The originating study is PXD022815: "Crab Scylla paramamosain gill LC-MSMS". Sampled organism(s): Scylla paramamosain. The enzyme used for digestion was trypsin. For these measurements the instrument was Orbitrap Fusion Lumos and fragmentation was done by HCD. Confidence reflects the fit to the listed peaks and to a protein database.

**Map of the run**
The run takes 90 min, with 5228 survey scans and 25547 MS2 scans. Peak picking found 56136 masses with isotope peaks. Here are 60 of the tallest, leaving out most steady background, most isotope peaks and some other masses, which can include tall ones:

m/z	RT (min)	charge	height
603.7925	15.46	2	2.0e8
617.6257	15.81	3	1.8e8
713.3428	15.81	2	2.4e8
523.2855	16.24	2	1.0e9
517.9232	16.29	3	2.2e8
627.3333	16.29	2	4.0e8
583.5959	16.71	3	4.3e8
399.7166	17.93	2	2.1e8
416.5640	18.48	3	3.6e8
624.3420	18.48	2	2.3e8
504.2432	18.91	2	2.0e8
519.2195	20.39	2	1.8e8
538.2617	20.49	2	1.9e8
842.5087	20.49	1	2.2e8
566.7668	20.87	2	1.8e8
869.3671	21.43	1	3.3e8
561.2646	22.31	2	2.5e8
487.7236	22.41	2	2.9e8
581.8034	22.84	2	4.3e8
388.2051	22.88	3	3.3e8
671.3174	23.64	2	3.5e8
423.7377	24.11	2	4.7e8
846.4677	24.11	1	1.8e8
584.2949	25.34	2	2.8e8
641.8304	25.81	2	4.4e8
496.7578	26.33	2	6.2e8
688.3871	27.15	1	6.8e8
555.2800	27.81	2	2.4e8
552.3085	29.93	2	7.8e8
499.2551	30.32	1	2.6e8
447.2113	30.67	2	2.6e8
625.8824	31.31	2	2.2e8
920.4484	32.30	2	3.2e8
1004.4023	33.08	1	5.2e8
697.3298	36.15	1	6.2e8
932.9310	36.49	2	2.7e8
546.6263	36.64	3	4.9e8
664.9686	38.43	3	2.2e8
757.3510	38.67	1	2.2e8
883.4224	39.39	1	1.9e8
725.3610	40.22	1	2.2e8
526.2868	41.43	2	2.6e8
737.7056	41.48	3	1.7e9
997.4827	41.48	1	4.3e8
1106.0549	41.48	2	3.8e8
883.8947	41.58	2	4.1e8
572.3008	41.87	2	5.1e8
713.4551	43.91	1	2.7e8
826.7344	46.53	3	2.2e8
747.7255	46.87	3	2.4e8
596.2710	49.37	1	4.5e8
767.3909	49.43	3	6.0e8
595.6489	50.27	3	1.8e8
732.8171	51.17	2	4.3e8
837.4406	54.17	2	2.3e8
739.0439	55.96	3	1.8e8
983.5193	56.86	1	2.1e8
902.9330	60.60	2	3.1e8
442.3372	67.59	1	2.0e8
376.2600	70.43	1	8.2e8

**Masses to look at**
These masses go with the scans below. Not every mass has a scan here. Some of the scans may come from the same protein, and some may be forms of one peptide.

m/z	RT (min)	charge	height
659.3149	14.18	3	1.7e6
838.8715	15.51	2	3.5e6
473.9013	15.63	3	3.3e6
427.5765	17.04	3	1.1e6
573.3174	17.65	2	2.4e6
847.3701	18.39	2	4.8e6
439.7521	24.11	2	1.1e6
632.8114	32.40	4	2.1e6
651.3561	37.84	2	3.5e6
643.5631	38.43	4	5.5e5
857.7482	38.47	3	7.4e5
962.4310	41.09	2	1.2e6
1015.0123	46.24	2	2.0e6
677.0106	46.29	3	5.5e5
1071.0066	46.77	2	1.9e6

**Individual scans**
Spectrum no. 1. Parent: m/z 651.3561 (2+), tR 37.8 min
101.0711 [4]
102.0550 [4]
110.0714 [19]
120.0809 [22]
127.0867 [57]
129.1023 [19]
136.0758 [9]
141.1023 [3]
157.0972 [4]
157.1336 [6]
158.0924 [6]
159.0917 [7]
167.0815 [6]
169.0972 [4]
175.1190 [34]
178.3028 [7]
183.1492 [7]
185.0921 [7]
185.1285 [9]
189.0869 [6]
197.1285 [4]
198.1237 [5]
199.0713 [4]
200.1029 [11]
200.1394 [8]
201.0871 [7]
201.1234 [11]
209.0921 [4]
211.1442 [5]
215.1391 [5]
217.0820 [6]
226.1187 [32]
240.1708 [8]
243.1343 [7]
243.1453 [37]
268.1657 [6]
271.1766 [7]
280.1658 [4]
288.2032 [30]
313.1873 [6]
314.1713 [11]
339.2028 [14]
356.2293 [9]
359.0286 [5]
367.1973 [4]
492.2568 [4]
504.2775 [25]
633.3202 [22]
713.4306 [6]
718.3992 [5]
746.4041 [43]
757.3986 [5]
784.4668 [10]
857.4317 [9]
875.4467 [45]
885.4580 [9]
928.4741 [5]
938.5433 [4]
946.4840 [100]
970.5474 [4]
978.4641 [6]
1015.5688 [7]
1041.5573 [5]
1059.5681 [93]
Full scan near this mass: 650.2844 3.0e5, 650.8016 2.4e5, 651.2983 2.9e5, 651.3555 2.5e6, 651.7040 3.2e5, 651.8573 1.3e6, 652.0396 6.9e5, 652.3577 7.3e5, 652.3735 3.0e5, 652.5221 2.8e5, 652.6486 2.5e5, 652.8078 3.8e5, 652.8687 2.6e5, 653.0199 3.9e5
Potential peptides:
1) AK(carb)LAELESEIR: probable
Source protein: Myosin motor domain-containing protein (O3P69_018921, A0AAW0SHC1)
Marked peaks:
| m/z | ion |
|---|---|
| 102.0550 | Imm-E |
| 157.1336 | int(LA-CO) |
| 158.0924 | y1-NH3 |
| 175.1190 | y1 |
| 185.1285 | int(LA) |
| 189.0869 | int(ES-CO) |
| 199.0713 | int(ES-H2O) |
| 201.0871 | int(AE) |
| 215.1391 | int(EL-CO) |
| 217.0820 | int(ES) |
| 226.1187 | b2-NH3 |
| 243.1343 | int(EL) |
| 243.1453 | b2 |
| 271.1766 | y2-NH3 |
| 288.2032 | y2 |
| 314.1713 | int(LAE) |
| 339.2028 | b3-NH3 |
| 356.2293 | b3 |
| 504.2775 | y4 |
| 633.3202 | y5 |
| 746.4041 | y6 |
| 857.4317 | y7-H2O |
| 875.4467 | y7 |
| 928.4741 | y8-H2O |
| 946.4840 | y8 |
| 1041.5573 | y9-H2O |
| 1059.5681 | y9 |

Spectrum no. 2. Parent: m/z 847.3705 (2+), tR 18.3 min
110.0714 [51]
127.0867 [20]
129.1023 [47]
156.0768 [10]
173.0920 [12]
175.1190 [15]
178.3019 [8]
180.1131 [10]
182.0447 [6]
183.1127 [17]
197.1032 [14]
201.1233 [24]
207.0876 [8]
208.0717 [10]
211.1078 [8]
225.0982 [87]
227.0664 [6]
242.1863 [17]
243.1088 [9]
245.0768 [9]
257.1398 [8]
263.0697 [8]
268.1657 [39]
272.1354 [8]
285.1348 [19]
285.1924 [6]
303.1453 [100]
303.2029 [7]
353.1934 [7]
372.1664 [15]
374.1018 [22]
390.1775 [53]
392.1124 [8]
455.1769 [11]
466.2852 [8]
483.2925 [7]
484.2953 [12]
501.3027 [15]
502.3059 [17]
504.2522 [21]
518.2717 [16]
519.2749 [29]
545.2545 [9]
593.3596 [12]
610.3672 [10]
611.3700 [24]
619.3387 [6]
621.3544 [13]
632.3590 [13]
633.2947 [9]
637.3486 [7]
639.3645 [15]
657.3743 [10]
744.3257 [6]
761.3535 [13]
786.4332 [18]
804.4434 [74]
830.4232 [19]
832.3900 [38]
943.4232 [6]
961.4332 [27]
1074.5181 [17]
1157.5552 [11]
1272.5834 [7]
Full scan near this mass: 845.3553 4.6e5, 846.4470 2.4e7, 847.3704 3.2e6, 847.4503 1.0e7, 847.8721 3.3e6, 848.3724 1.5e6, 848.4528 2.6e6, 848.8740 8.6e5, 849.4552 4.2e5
Potential peptides:
1) EVEDM(ox)LEAQESQNR: secure
Source protein: Myosin motor domain-containing protein (O3P69_018921, A0AAW0SHC1)
Marked peaks:
| m/z | ion |
|---|---|
| 175.1190 | y1 |
| 201.1233 | a2 |
| 211.1078 | b2-H2O |
| 272.1354 | y2-NH3 |
| 455.1769 | b4-H2O |
| 504.2522 | y4 |
| 633.2947 | y5 |
| 744.3257 | y6-NH3 |
| 761.3535 | y6 |
| 832.3900 | y7 |
| 943.4232 | y8-H2O |
| 961.4332 | y8 |
| 1074.5181 | y9 |
| 1157.5552 | y10-CH4SO |
| 1272.5834 | y11-CH4SO |

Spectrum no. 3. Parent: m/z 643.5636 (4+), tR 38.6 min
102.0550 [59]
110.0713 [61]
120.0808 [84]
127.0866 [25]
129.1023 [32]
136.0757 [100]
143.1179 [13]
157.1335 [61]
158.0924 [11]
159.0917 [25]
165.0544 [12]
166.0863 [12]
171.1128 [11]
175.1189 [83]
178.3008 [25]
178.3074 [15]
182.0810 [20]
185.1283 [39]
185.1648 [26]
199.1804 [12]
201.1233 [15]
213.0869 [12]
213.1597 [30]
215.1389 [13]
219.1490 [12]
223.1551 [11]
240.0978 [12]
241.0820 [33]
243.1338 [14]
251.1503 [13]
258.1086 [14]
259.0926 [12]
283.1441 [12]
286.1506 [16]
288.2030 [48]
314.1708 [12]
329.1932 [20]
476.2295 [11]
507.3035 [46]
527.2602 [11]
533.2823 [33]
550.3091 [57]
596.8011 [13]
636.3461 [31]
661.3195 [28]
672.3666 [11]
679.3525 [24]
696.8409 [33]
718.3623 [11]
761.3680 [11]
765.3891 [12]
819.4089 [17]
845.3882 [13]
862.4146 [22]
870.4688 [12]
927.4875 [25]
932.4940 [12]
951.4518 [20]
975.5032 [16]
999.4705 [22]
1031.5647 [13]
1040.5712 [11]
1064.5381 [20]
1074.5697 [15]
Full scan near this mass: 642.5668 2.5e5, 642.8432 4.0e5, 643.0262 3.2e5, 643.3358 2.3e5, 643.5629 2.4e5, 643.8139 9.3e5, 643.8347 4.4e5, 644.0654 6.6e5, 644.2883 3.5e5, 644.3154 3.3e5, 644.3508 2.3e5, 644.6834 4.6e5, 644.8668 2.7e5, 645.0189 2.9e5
Potential peptides:
1) ALEQEKDHLQEALEEEEGFK(carb)R: probable
Source protein: Myosin motor domain-containing protein (O3P69_018921, A0AAW0SHC1)
Marked peaks:
| m/z | ion |
|---|---|
| 102.0550 | Imm-E |
| 110.0713 | Imm-H |
| 120.0808 | Imm-F |
| 157.1335 | a2 |
| 158.0924 | y1-NH3 |
| 175.1189 | y1 |
| 185.1283 | b2 |
| 314.1708 | b3 |
| 329.1932 | y2-NH3 |
| 476.2295 | b8++ |
| 533.2823 | y4-NH3 |
| 550.3091 | y4 |
| 596.8011 | b10++ |
| 661.3195 | b11++ |
| 679.3525 | y5 |
| 696.8409 | b12++ |
| 951.4518 | b8 |
| 1064.5381 | b9 |

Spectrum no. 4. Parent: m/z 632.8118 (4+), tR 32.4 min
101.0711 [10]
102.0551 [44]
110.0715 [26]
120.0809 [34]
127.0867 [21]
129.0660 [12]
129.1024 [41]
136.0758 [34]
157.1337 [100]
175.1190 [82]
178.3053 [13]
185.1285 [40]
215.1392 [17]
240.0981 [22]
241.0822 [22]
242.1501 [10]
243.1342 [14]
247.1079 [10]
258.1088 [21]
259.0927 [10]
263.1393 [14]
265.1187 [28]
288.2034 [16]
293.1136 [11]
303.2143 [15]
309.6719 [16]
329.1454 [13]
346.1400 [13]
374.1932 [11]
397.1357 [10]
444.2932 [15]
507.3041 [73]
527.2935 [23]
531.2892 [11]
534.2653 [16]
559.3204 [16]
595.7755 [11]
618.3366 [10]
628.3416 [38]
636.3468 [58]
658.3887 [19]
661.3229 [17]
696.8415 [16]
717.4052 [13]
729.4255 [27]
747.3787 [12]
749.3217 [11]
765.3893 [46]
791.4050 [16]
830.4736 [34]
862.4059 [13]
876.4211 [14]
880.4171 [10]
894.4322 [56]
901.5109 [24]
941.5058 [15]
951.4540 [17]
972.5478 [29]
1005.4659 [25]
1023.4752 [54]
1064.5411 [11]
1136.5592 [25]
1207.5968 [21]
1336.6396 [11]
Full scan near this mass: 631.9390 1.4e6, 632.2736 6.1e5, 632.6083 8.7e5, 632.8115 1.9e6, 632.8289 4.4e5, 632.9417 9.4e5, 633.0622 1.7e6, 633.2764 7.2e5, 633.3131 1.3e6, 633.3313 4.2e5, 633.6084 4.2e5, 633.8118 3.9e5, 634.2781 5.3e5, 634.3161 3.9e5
Compared with scan 3, the neutral mass is about 43.01 Da lighter. The peaks in common include scan 3's b2, b8, b9, b11++, b12++ and y1. Shifted by that mass: scan 3's y4 to 507.3041, y5 to 636.3468.
Potential peptides:
1) ALEQEKDHLQEALEEEEGFKR: secure
Source protein: Myosin motor domain-containing protein (O3P69_018921, A0AAW0SHC1)
Marked peaks:
| m/z | ion |
|---|---|
| 101.0711 | Imm-Q |
| 102.0551 | Imm-E |
| 110.0715 | Imm-H |
| 120.0809 | Imm-F |
| 157.1337 | a2 |
| 175.1190 | y1 |
| 185.1285 | b2 |
| 215.1392 | int(LE-CO) |
| 240.0981 | int(EQ-H2O) |
| 241.0822 | int(EE-H2O) |
| 242.1501 | int(LQ) |
| 243.1342 | int(LE) |
| 258.1088 | int(EQ) |
| 259.0927 | int(EE) |
| 303.2143 | y2 |
| 309.6719 | y5-H2O++ |
| 329.1454 | int(QEA) |
| 374.1932 | y6-H2O++ |
| 507.3041 | y4 |
| 618.3366 | y5-H2O |
| 636.3468 | y5 |
| 661.3229 | b11++ |
| 696.8415 | b12++ |
| 747.3787 | y6-H2O |
| 765.3893 | y6 |
| 876.4211 | y7-H2O |
| 894.4322 | y7 |
| 951.4540 | b8 |
| 1005.4659 | y8-H2O |
| 1023.4752 | y8 |
| 1064.5411 | b9 |
| 1136.5592 | y9 |
| 1207.5968 | y10 |
| 1336.6396 | y11 |

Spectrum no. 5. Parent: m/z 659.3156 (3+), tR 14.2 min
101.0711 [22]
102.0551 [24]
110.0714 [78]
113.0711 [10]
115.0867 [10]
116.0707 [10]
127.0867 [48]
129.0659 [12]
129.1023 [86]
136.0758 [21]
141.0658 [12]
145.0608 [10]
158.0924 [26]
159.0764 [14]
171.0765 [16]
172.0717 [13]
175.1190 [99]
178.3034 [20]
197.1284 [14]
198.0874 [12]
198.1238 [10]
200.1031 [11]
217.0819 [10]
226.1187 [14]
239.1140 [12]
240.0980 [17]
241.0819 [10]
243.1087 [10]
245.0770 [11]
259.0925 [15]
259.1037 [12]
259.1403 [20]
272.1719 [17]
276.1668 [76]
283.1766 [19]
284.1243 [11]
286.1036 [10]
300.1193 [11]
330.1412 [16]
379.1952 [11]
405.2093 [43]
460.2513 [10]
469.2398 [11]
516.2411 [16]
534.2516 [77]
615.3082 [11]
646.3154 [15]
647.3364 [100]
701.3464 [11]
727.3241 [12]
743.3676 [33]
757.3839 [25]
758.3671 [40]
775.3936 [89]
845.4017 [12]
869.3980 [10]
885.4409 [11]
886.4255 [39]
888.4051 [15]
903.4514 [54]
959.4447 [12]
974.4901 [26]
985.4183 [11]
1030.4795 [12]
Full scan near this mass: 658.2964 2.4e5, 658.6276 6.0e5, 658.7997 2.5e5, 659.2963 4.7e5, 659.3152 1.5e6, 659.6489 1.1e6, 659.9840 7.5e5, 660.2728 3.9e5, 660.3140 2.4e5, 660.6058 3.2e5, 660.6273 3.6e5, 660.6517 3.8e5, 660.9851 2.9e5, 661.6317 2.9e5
Potential peptides:
1) KK(carb)ADEESGNAQQLEETR: probable
Source protein: Myosin motor domain-containing protein (O3P69_018921, A0AAW0SHC1)
Marked peaks:
| m/z | ion |
|---|---|
| 101.0711 | Imm-Q |
| 102.0551 | Imm-E |
| 145.0608 | int(SG) |
| 158.0924 | y1-NH3 |
| 172.0717 | int(GN) |
| 175.1190 | y1 |
| 200.1031 | int(AQ) |
| 217.0819 | int(ES) |
| 241.0819 | int(EE-H2O) |
| 243.1087 | int(GNA) |
| 245.0770 | int(DE) |
| 259.0925 | int(EE) |
| 259.1037 | int(SGN) |
| 259.1403 | y2-NH3 |
| 276.1668 | y2 |
| 283.1766 | b2-NH3 |
| 330.1412 | int(SGNA) |
| 379.1952 | y6-H2O++ |
| 405.2093 | y3 |
| 469.2398 | b4-NH3 |
| 516.2411 | y4-H2O |
| 534.2516 | y4 |
| 615.3082 | b5 |
| 647.3364 | y5 |
| 727.3241 | b6-NH3 |
| 757.3839 | y6-H2O |
| 758.3671 | y6-NH3 |
| 775.3936 | y6 |
| 885.4409 | y7-H2O |
| 886.4255 | y7-NH3 |
| 888.4051 | b8 |
| 903.4514 | y7 |
| 974.4901 | y8 |
| 985.4183 | b9-NH3 |

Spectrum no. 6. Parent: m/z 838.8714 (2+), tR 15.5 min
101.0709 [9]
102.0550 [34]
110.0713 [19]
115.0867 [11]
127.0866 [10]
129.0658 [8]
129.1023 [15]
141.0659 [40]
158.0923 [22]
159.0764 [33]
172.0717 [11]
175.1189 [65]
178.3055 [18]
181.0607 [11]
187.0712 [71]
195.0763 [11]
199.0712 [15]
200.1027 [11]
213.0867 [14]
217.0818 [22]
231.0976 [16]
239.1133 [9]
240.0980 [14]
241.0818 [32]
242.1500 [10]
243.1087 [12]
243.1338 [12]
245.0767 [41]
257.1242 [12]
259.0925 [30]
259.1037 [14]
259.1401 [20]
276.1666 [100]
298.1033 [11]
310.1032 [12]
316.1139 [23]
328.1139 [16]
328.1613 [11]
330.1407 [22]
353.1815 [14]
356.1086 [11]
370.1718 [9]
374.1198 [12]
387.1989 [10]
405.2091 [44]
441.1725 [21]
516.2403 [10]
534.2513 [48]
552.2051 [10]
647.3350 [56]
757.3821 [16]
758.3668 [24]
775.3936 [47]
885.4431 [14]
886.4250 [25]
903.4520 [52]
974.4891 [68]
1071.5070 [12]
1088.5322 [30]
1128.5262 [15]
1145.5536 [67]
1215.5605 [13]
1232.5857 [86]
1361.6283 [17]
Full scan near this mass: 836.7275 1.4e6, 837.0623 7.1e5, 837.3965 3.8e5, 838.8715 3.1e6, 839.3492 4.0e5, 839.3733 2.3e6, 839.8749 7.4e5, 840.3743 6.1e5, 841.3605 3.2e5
Relative to scan 5, this peptide measures about 299.20 Da lighter. Recurring here: scan 5's y1, y2, y3, y4, y5, y6, y7 and y8. Moved by the same mass: scan 5's b5 to 316.1139 (b3 here).
Potential peptides:
1) ADEESGNAQQLEETR: secure
Source protein: Myosin motor domain-containing protein (O3P69_018921, A0AAW0SHC1)
Marked peaks:
| m/z | ion |
|---|---|
| 101.0709 | Imm-Q |
| 102.0550 | Imm-E |
| 158.0923 | y1-NH3 |
| 159.0764 | a2 |
| 172.0717 | int(GN) |
| 175.1189 | y1 |
| 187.0712 | b2 |
| 199.0712 | int(ES-H2O) |
| 200.1027 | int(AQ) |
| 213.0867 | int(ET-H2O) |
| 217.0818 | int(ES) |
| 231.0976 | int(ET) |
| 241.0818 | int(EE-H2O) |
| 242.1500 | int(QL) |
| 243.1087 | int(GNA) |
| 243.1338 | int(LE) |
| 245.0767 | int(DE) |
| 257.1242 | int(QQ) |
| 259.0925 | int(EE) |
| 259.1037 | int(SGN) |
| 259.1401 | y2-NH3 |
| 276.1666 | y2 |
| 298.1033 | b3-H2O |
| 316.1139 | b3 |
| 328.1613 | int(AQQ) |
| 330.1407 | int(SGNA) |
| 356.1086 | int(DEE-H2O) |
| 374.1198 | int(DEE) |
| 387.1989 | y3-H2O |
| 405.2091 | y3 |
| 516.2403 | y4-H2O |
| 534.2513 | y4 |
| 647.3350 | y5 |
| 757.3821 | y6-H2O |
| 758.3668 | y6-NH3 |
| 775.3936 | y6 |
| 885.4431 | y7-H2O |
| 886.4250 | y7-NH3 |
| 903.4520 | y7 |
| 974.4891 | y8 |
| 1071.5070 | y9-NH3 |
| 1088.5322 | y9 |
| 1128.5262 | y10-NH3 |
| 1145.5536 | y10 |
| 1215.5605 | y11-NH3 |
| 1232.5857 | y11 |
| 1361.6283 | y12 |

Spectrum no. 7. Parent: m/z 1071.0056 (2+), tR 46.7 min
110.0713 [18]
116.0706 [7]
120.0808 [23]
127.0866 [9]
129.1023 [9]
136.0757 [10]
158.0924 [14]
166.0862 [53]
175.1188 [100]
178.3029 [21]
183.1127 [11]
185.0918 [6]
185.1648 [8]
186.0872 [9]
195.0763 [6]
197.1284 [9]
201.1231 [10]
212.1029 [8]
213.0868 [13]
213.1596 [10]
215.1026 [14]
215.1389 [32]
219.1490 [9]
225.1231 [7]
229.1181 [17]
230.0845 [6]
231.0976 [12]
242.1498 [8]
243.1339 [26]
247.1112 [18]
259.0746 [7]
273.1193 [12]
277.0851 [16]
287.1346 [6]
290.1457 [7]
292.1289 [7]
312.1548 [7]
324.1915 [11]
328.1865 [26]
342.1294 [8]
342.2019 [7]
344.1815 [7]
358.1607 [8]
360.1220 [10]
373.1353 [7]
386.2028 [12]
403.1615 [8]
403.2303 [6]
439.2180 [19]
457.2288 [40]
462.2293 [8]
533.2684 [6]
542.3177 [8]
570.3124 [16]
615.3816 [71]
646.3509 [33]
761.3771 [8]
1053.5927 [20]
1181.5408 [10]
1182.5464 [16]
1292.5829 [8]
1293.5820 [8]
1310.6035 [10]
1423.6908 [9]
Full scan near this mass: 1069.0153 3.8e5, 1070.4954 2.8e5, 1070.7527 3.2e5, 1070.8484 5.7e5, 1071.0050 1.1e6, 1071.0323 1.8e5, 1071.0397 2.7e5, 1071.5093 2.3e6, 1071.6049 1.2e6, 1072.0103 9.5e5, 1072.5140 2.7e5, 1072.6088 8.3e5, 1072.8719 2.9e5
Potential peptides:
1) VM(ox)ETELLQYQEDLASAER: probable
Source protein: Myosin motor domain-containing protein (O3P69_018921, A0AAW0SHC1)
Marked peaks:
| m/z | ion |
|---|---|
| 136.0757 | Imm-Y |
| 158.0924 | y1-NH3 |
| 175.1188 | y1 |
| 183.1127 | b2-CH4SO |
| 247.1112 | b2 |
| 287.1346 | y2-NH3 |
| 312.1548 | b3-CH4SO |
| 344.1815 | int(TEL) |
| 358.1607 | int(EDL) |
| 373.1353 | int(QED) |
| 462.2293 | y4 |
| 533.2684 | y5 |
| 646.3509 | y6 |
| 761.3771 | y7 |
| 1181.5408 | y10 |
| 1292.5829 | y11-NH3 |
| 1293.5820 | y11-NH3 M+1 |

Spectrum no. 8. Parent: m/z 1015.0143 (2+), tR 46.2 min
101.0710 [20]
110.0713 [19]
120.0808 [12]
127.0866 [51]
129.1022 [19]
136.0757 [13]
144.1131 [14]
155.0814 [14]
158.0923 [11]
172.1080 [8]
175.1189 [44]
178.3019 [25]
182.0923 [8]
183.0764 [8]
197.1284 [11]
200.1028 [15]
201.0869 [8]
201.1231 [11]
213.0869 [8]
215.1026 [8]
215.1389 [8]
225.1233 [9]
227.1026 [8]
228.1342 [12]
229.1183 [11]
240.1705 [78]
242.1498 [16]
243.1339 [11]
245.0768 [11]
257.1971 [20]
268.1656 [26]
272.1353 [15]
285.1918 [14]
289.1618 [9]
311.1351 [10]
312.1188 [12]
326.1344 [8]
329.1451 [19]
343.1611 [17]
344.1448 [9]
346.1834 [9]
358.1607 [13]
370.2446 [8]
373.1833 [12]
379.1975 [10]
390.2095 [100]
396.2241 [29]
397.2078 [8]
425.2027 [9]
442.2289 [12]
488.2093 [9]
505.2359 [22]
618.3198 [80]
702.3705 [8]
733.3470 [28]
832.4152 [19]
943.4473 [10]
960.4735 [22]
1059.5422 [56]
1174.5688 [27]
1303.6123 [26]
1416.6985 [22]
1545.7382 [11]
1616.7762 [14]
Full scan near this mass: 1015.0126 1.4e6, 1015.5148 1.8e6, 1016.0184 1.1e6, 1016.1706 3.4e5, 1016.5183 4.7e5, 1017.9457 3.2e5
Potential peptides:
1) (carb)-KLQAELEDVQVDIDTNR: probable
Source protein: Myosin motor domain-containing protein (O3P69_018921, A0AAW0SHC1)
Marked peaks:
| m/z | ion |
|---|---|
| 101.0710 | Imm-Q |
| 144.1131 | a1 |
| 158.0923 | y1-NH3 |
| 172.1080 | b1 |
| 175.1189 | y1 |
| 183.0764 | int(AE-H2O) |
| 200.1028 | int(QA) |
| 201.0869 | int(AE) |
| 201.1231 | int(DI-CO) |
| 215.1026 | int(DV) |
| 215.1389 | int(EL-CO) |
| 225.1233 | int(EL-H2O) |
| 228.1342 | int(VQ) |
| 229.1183 | int(DI) |
| 242.1498 | int(LQ) |
| 243.1339 | int(EL) |
| 245.0768 | int(ED) |
| 257.1971 | a2 |
| 268.1656 | b2-NH3 |
| 272.1353 | y2-NH3 |
| 285.1918 | b2 |
| 289.1618 | y2 |
| 311.1351 | int(QAE-H2O) |
| 326.1344 | int(EDV-H2O) |
| 329.1451 | int(QAE) |
| 343.1611 | int(DVQ) |
| 344.1448 | int(EDV) |
| 358.1607 | int(LED) |
| 373.1833 | y3-NH3 |
| 390.2095 | y3 |
| 396.2241 | b3-NH3 |
| 442.2289 | int(LQAE) |
| 488.2093 | y4-NH3 |
| 505.2359 | y4 |
| 618.3198 | y5 |
| 733.3470 | y6 |
| 832.4152 | y7 |
| 943.4473 | y8-NH3 |
| 960.4735 | y8 |
| 1059.5422 | y9 |
| 1174.5688 | y10 |
| 1303.6123 | y11 |
| 1416.6985 | y12 |
| 1545.7382 | y13 |
| 1616.7762 | y14 |

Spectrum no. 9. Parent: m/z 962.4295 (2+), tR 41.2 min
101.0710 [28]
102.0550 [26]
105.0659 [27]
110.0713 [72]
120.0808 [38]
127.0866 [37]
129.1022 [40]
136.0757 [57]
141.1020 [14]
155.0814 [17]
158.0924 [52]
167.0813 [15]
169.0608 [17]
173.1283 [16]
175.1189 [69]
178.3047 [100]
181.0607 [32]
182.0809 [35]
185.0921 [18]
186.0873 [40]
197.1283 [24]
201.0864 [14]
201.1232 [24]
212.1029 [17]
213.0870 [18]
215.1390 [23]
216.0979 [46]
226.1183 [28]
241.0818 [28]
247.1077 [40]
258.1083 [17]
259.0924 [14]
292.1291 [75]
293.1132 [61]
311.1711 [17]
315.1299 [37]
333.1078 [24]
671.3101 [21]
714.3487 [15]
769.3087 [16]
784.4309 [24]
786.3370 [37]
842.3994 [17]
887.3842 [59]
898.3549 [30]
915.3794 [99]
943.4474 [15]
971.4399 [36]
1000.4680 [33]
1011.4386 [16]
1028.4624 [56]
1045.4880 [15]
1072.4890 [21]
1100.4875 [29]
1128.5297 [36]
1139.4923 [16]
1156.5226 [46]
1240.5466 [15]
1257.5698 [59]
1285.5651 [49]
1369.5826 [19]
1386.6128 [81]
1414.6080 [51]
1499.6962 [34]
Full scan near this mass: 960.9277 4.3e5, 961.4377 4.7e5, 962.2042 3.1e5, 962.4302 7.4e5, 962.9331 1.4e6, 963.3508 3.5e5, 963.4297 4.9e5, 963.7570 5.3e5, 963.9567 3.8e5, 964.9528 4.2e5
Potential peptides:
1) NAEAERDELQEELSQY: secure
Source protein: Myosin motor domain-containing protein (O3P69_018921, A0AAW0SHC1)
Marked peaks:
| m/z | ion |
|---|---|
| 101.0710 | Imm-Q |
| 102.0550 | Imm-E |
| 136.0757 | Imm-Y |
| 158.0924 | a2 |
| 169.0608 | b2-NH3 |
| 182.0809 | y1 |
| 186.0873 | b2 |
| 292.1291 | y2-H2O |
| 293.1132 | y2-NH3 |
| 315.1299 | b3 |
| 671.3101 | b6 |
| 769.3087 | b7-NH3 |
| 786.3370 | b7 |
| 887.3842 | a8 |
| 898.3549 | b8-NH3 |
| 915.3794 | b8 |
| 1000.4680 | a9 |
| 1011.4386 | b9-NH3 |
| 1028.4624 | b9 |
| 1128.5297 | a10 |
| 1139.4923 | b10-NH3 |
| 1156.5226 | b10 |
| 1257.5698 | a11 |
| 1285.5651 | b11 |
| 1386.6128 | a12 |
| 1414.6080 | b12 |

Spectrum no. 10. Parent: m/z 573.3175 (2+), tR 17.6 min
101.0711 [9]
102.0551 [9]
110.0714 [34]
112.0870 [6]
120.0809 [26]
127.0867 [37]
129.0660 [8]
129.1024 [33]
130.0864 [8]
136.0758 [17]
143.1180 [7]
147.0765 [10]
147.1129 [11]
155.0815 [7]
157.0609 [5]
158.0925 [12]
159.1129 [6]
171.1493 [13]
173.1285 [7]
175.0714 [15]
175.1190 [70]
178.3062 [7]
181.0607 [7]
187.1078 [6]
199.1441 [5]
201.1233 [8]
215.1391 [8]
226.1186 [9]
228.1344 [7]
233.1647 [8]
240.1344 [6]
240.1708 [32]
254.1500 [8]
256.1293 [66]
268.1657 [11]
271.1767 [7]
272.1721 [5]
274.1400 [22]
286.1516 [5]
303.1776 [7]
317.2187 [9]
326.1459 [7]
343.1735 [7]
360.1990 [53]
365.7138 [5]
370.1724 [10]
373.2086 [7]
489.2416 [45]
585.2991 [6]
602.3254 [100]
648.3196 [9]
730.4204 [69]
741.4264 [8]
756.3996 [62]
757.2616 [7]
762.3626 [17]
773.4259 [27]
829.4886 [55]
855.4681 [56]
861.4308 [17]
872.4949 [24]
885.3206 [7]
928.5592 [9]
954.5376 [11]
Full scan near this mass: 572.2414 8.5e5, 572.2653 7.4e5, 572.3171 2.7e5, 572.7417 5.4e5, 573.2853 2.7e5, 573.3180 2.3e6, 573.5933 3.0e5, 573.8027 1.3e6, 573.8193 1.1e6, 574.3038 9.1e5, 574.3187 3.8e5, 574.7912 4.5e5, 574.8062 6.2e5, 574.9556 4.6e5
Potential peptides:
1) SSVVK(carb)LEGQR: probable
Source protein: Myosin motor domain-containing protein (O3P69_018921, A0AAW0SHC1)
Marked peaks:
| m/z | ion |
|---|---|
| 101.0711 | Imm-Q |
| 102.0551 | Imm-E |
| 112.0870 | Imm-R-NH3 |
| 147.0765 | a2 |
| 157.0609 | b2-H2O |
| 158.0925 | y1-NH3 |
| 159.1129 | int(SV-CO) |
| 171.1493 | int(VV-CO) |
| 175.0714 | b2 |
| 175.1190 | y1 |
| 187.1078 | int(SV) |
| 199.1441 | int(VV) |
| 256.1293 | b3-H2O |
| 271.1767 | int(VK(carb)) |
| 274.1400 | b3 |
| 286.1516 | y2-NH3 |
| 303.1776 | y2 |
| 343.1735 | y3-NH3 |
| 360.1990 | y3 |
| 373.2086 | b4 |
| 489.2416 | y4 |
| 585.2991 | y5-NH3 |
| 602.3254 | y5 |
| 756.3996 | y6-NH3 |
| 773.4259 | y6 |
| 855.4681 | y7-NH3 |
| 872.4949 | y7 |
| 954.5376 | y8-NH3 |

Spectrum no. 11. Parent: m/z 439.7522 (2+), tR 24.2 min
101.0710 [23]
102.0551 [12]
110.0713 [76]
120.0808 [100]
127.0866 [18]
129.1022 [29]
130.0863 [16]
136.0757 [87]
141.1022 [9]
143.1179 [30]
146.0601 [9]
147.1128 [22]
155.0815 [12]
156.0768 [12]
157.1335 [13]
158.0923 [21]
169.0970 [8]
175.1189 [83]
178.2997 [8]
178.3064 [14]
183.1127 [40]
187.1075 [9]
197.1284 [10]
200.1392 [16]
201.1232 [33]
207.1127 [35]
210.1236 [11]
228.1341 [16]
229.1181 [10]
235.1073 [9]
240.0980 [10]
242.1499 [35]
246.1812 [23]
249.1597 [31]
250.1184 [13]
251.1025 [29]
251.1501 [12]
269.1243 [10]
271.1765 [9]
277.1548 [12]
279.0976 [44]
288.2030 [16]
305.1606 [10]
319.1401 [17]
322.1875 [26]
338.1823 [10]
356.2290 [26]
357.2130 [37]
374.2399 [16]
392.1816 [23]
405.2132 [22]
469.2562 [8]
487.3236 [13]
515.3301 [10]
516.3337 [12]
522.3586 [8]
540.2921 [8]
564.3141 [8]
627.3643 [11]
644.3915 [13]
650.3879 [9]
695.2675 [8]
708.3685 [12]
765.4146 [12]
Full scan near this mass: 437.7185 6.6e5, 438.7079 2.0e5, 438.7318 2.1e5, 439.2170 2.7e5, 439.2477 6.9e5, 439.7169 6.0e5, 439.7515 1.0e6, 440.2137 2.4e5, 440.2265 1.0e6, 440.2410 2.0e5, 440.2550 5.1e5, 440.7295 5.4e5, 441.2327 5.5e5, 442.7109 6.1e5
Potential peptides:
1) LDYIQVK: secure
Source protein: Myosin motor domain-containing protein (O3P69_018921, A0AAW0SHC1)
Marked peaks:
| m/z | ion |
|---|---|
| 101.0710 | Imm-Q |
| 129.1022 | y1-H2O |
| 130.0863 | y1-NH3 |
| 136.0757 | Imm-Y |
| 147.1128 | y1 |
| 201.1232 | a2 |
| 229.1181 | b2 |
| 246.1812 | y2 |
| 356.2290 | y3-H2O |
| 357.2130 | y3-NH3 |
| 374.2399 | y3 |
| 392.1816 | b3 |
| 405.2132 | int(YIQ) |
| 487.3236 | y4 |
| 650.3879 | y5 |
| 765.4146 | y6 |

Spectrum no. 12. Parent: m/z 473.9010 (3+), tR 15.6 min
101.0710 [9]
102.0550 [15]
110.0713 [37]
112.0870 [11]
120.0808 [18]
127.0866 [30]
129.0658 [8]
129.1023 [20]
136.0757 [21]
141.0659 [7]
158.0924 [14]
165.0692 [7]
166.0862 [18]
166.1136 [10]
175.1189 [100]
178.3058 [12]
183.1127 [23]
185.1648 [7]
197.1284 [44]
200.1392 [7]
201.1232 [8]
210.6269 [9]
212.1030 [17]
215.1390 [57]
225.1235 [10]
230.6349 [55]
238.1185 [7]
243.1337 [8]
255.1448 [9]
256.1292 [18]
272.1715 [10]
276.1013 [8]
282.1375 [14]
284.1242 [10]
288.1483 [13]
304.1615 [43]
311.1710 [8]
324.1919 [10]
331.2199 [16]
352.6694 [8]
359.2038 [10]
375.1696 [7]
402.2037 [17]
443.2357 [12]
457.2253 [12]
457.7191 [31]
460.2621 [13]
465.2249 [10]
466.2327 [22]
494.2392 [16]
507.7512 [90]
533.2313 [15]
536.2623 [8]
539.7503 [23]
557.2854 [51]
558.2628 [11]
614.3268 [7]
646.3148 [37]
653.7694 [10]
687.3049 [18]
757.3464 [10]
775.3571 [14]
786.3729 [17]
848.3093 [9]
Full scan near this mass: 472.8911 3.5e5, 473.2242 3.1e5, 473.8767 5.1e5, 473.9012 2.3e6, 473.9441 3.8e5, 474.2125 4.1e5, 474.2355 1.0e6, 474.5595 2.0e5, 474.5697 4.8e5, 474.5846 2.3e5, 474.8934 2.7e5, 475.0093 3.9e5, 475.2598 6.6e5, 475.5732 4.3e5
Potential peptides:
1) ELVM(ox)QVEDERR: secure
Source protein: Myosin motor domain-containing protein (O3P69_018921, A0AAW0SHC1)
Marked peaks:
| m/z | ion |
|---|---|
| 101.0710 | Imm-Q |
| 102.0550 | a1 |
| 112.0870 | Imm-R-NH3 |
| 158.0924 | y1-NH3 |
| 166.1136 | y2++ |
| 175.1189 | y1 |
| 215.1390 | a2 |
| 225.1235 | b2-H2O |
| 230.6349 | y3++ |
| 243.1337 | b2 |
| 276.1013 | int(M(ox)Q) |
| 288.1483 | y4++ |
| 324.1919 | b3-H2O |
| 331.2199 | y2 |
| 352.6694 | y5++ |
| 375.1696 | int(VM(ox)Q) |
| 402.2037 | y6++ |
| 443.2357 | y3-NH3 |
| 457.2253 | y7-H2O++ |
| 457.7191 | y7-NH3++ |
| 460.2621 | y3 |
| 466.2327 | y7++ |
| 507.7512 | y8-CH4SO++ |
| 539.7503 | y8++ |
| 558.2628 | y4-NH3 |
| 687.3049 | y5-NH3 |
| 786.3729 | y6-NH3 |

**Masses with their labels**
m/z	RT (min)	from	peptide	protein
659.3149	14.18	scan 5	KK(carb)ADEESGNAQQLEETR	Myosin motor domain-containing protein (A0AAW0SHC1)
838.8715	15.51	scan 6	ADEESGNAQQLEETR	Myosin motor domain-containing protein (A0AAW0SHC1)
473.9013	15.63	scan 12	ELVM(ox)QVEDERR	Myosin motor domain-containing protein (A0AAW0SHC1)
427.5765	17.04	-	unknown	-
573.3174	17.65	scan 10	SSVVK(carb)LEGQR	Myosin motor domain-containing protein (A0AAW0SHC1)
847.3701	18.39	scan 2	EVEDM(ox)LEAQESQNR	Myosin motor domain-containing protein (A0AAW0SHC1)
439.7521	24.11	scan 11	LDYIQVK	Myosin motor domain-containing protein (A0AAW0SHC1)
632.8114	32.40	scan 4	ALEQEKDHLQEALEEEEGFKR	Myosin motor domain-containing protein (A0AAW0SHC1)
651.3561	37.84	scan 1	AK(carb)LAELESEIR	Myosin motor domain-containing protein (A0AAW0SHC1)
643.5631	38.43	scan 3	ALEQEKDHLQEALEEEEGFK(carb)R	Myosin motor domain-containing protein (A0AAW0SHC1)
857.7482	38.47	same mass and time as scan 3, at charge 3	ALEQEKDHLQEALEEEEGFK(carb)R	Myosin motor domain-containing protein (A0AAW0SHC1)
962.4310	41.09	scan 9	NAEAERDELQEELSQY	Myosin motor domain-containing protein (A0AAW0SHC1)
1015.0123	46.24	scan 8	(carb)-KLQAELEDVQVDIDTNR	Myosin motor domain-containing protein (A0AAW0SHC1)
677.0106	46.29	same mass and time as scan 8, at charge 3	(carb)-KLQAELEDVQVDIDTNR	Myosin motor domain-containing protein (A0AAW0SHC1)
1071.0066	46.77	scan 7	VM(ox)ETELLQYQEDLASAER	Myosin motor domain-containing protein (A0AAW0SHC1)

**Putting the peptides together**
- Scans 1, 2, 3, 4, 5, 6, 7, 8, 9, 10, 11 and 12: 11 peptides of Myosin motor domain-containing protein (O3P69_018921, A0AAW0SHC1). These scans cover residues 1000-1020, 1038-1054, 1084-1100, 1344-1361, 1365-1380, 1438-1447, 1459-1469, 1513-1523, 1566-1579 and 1643-1649 of its 1675 residues.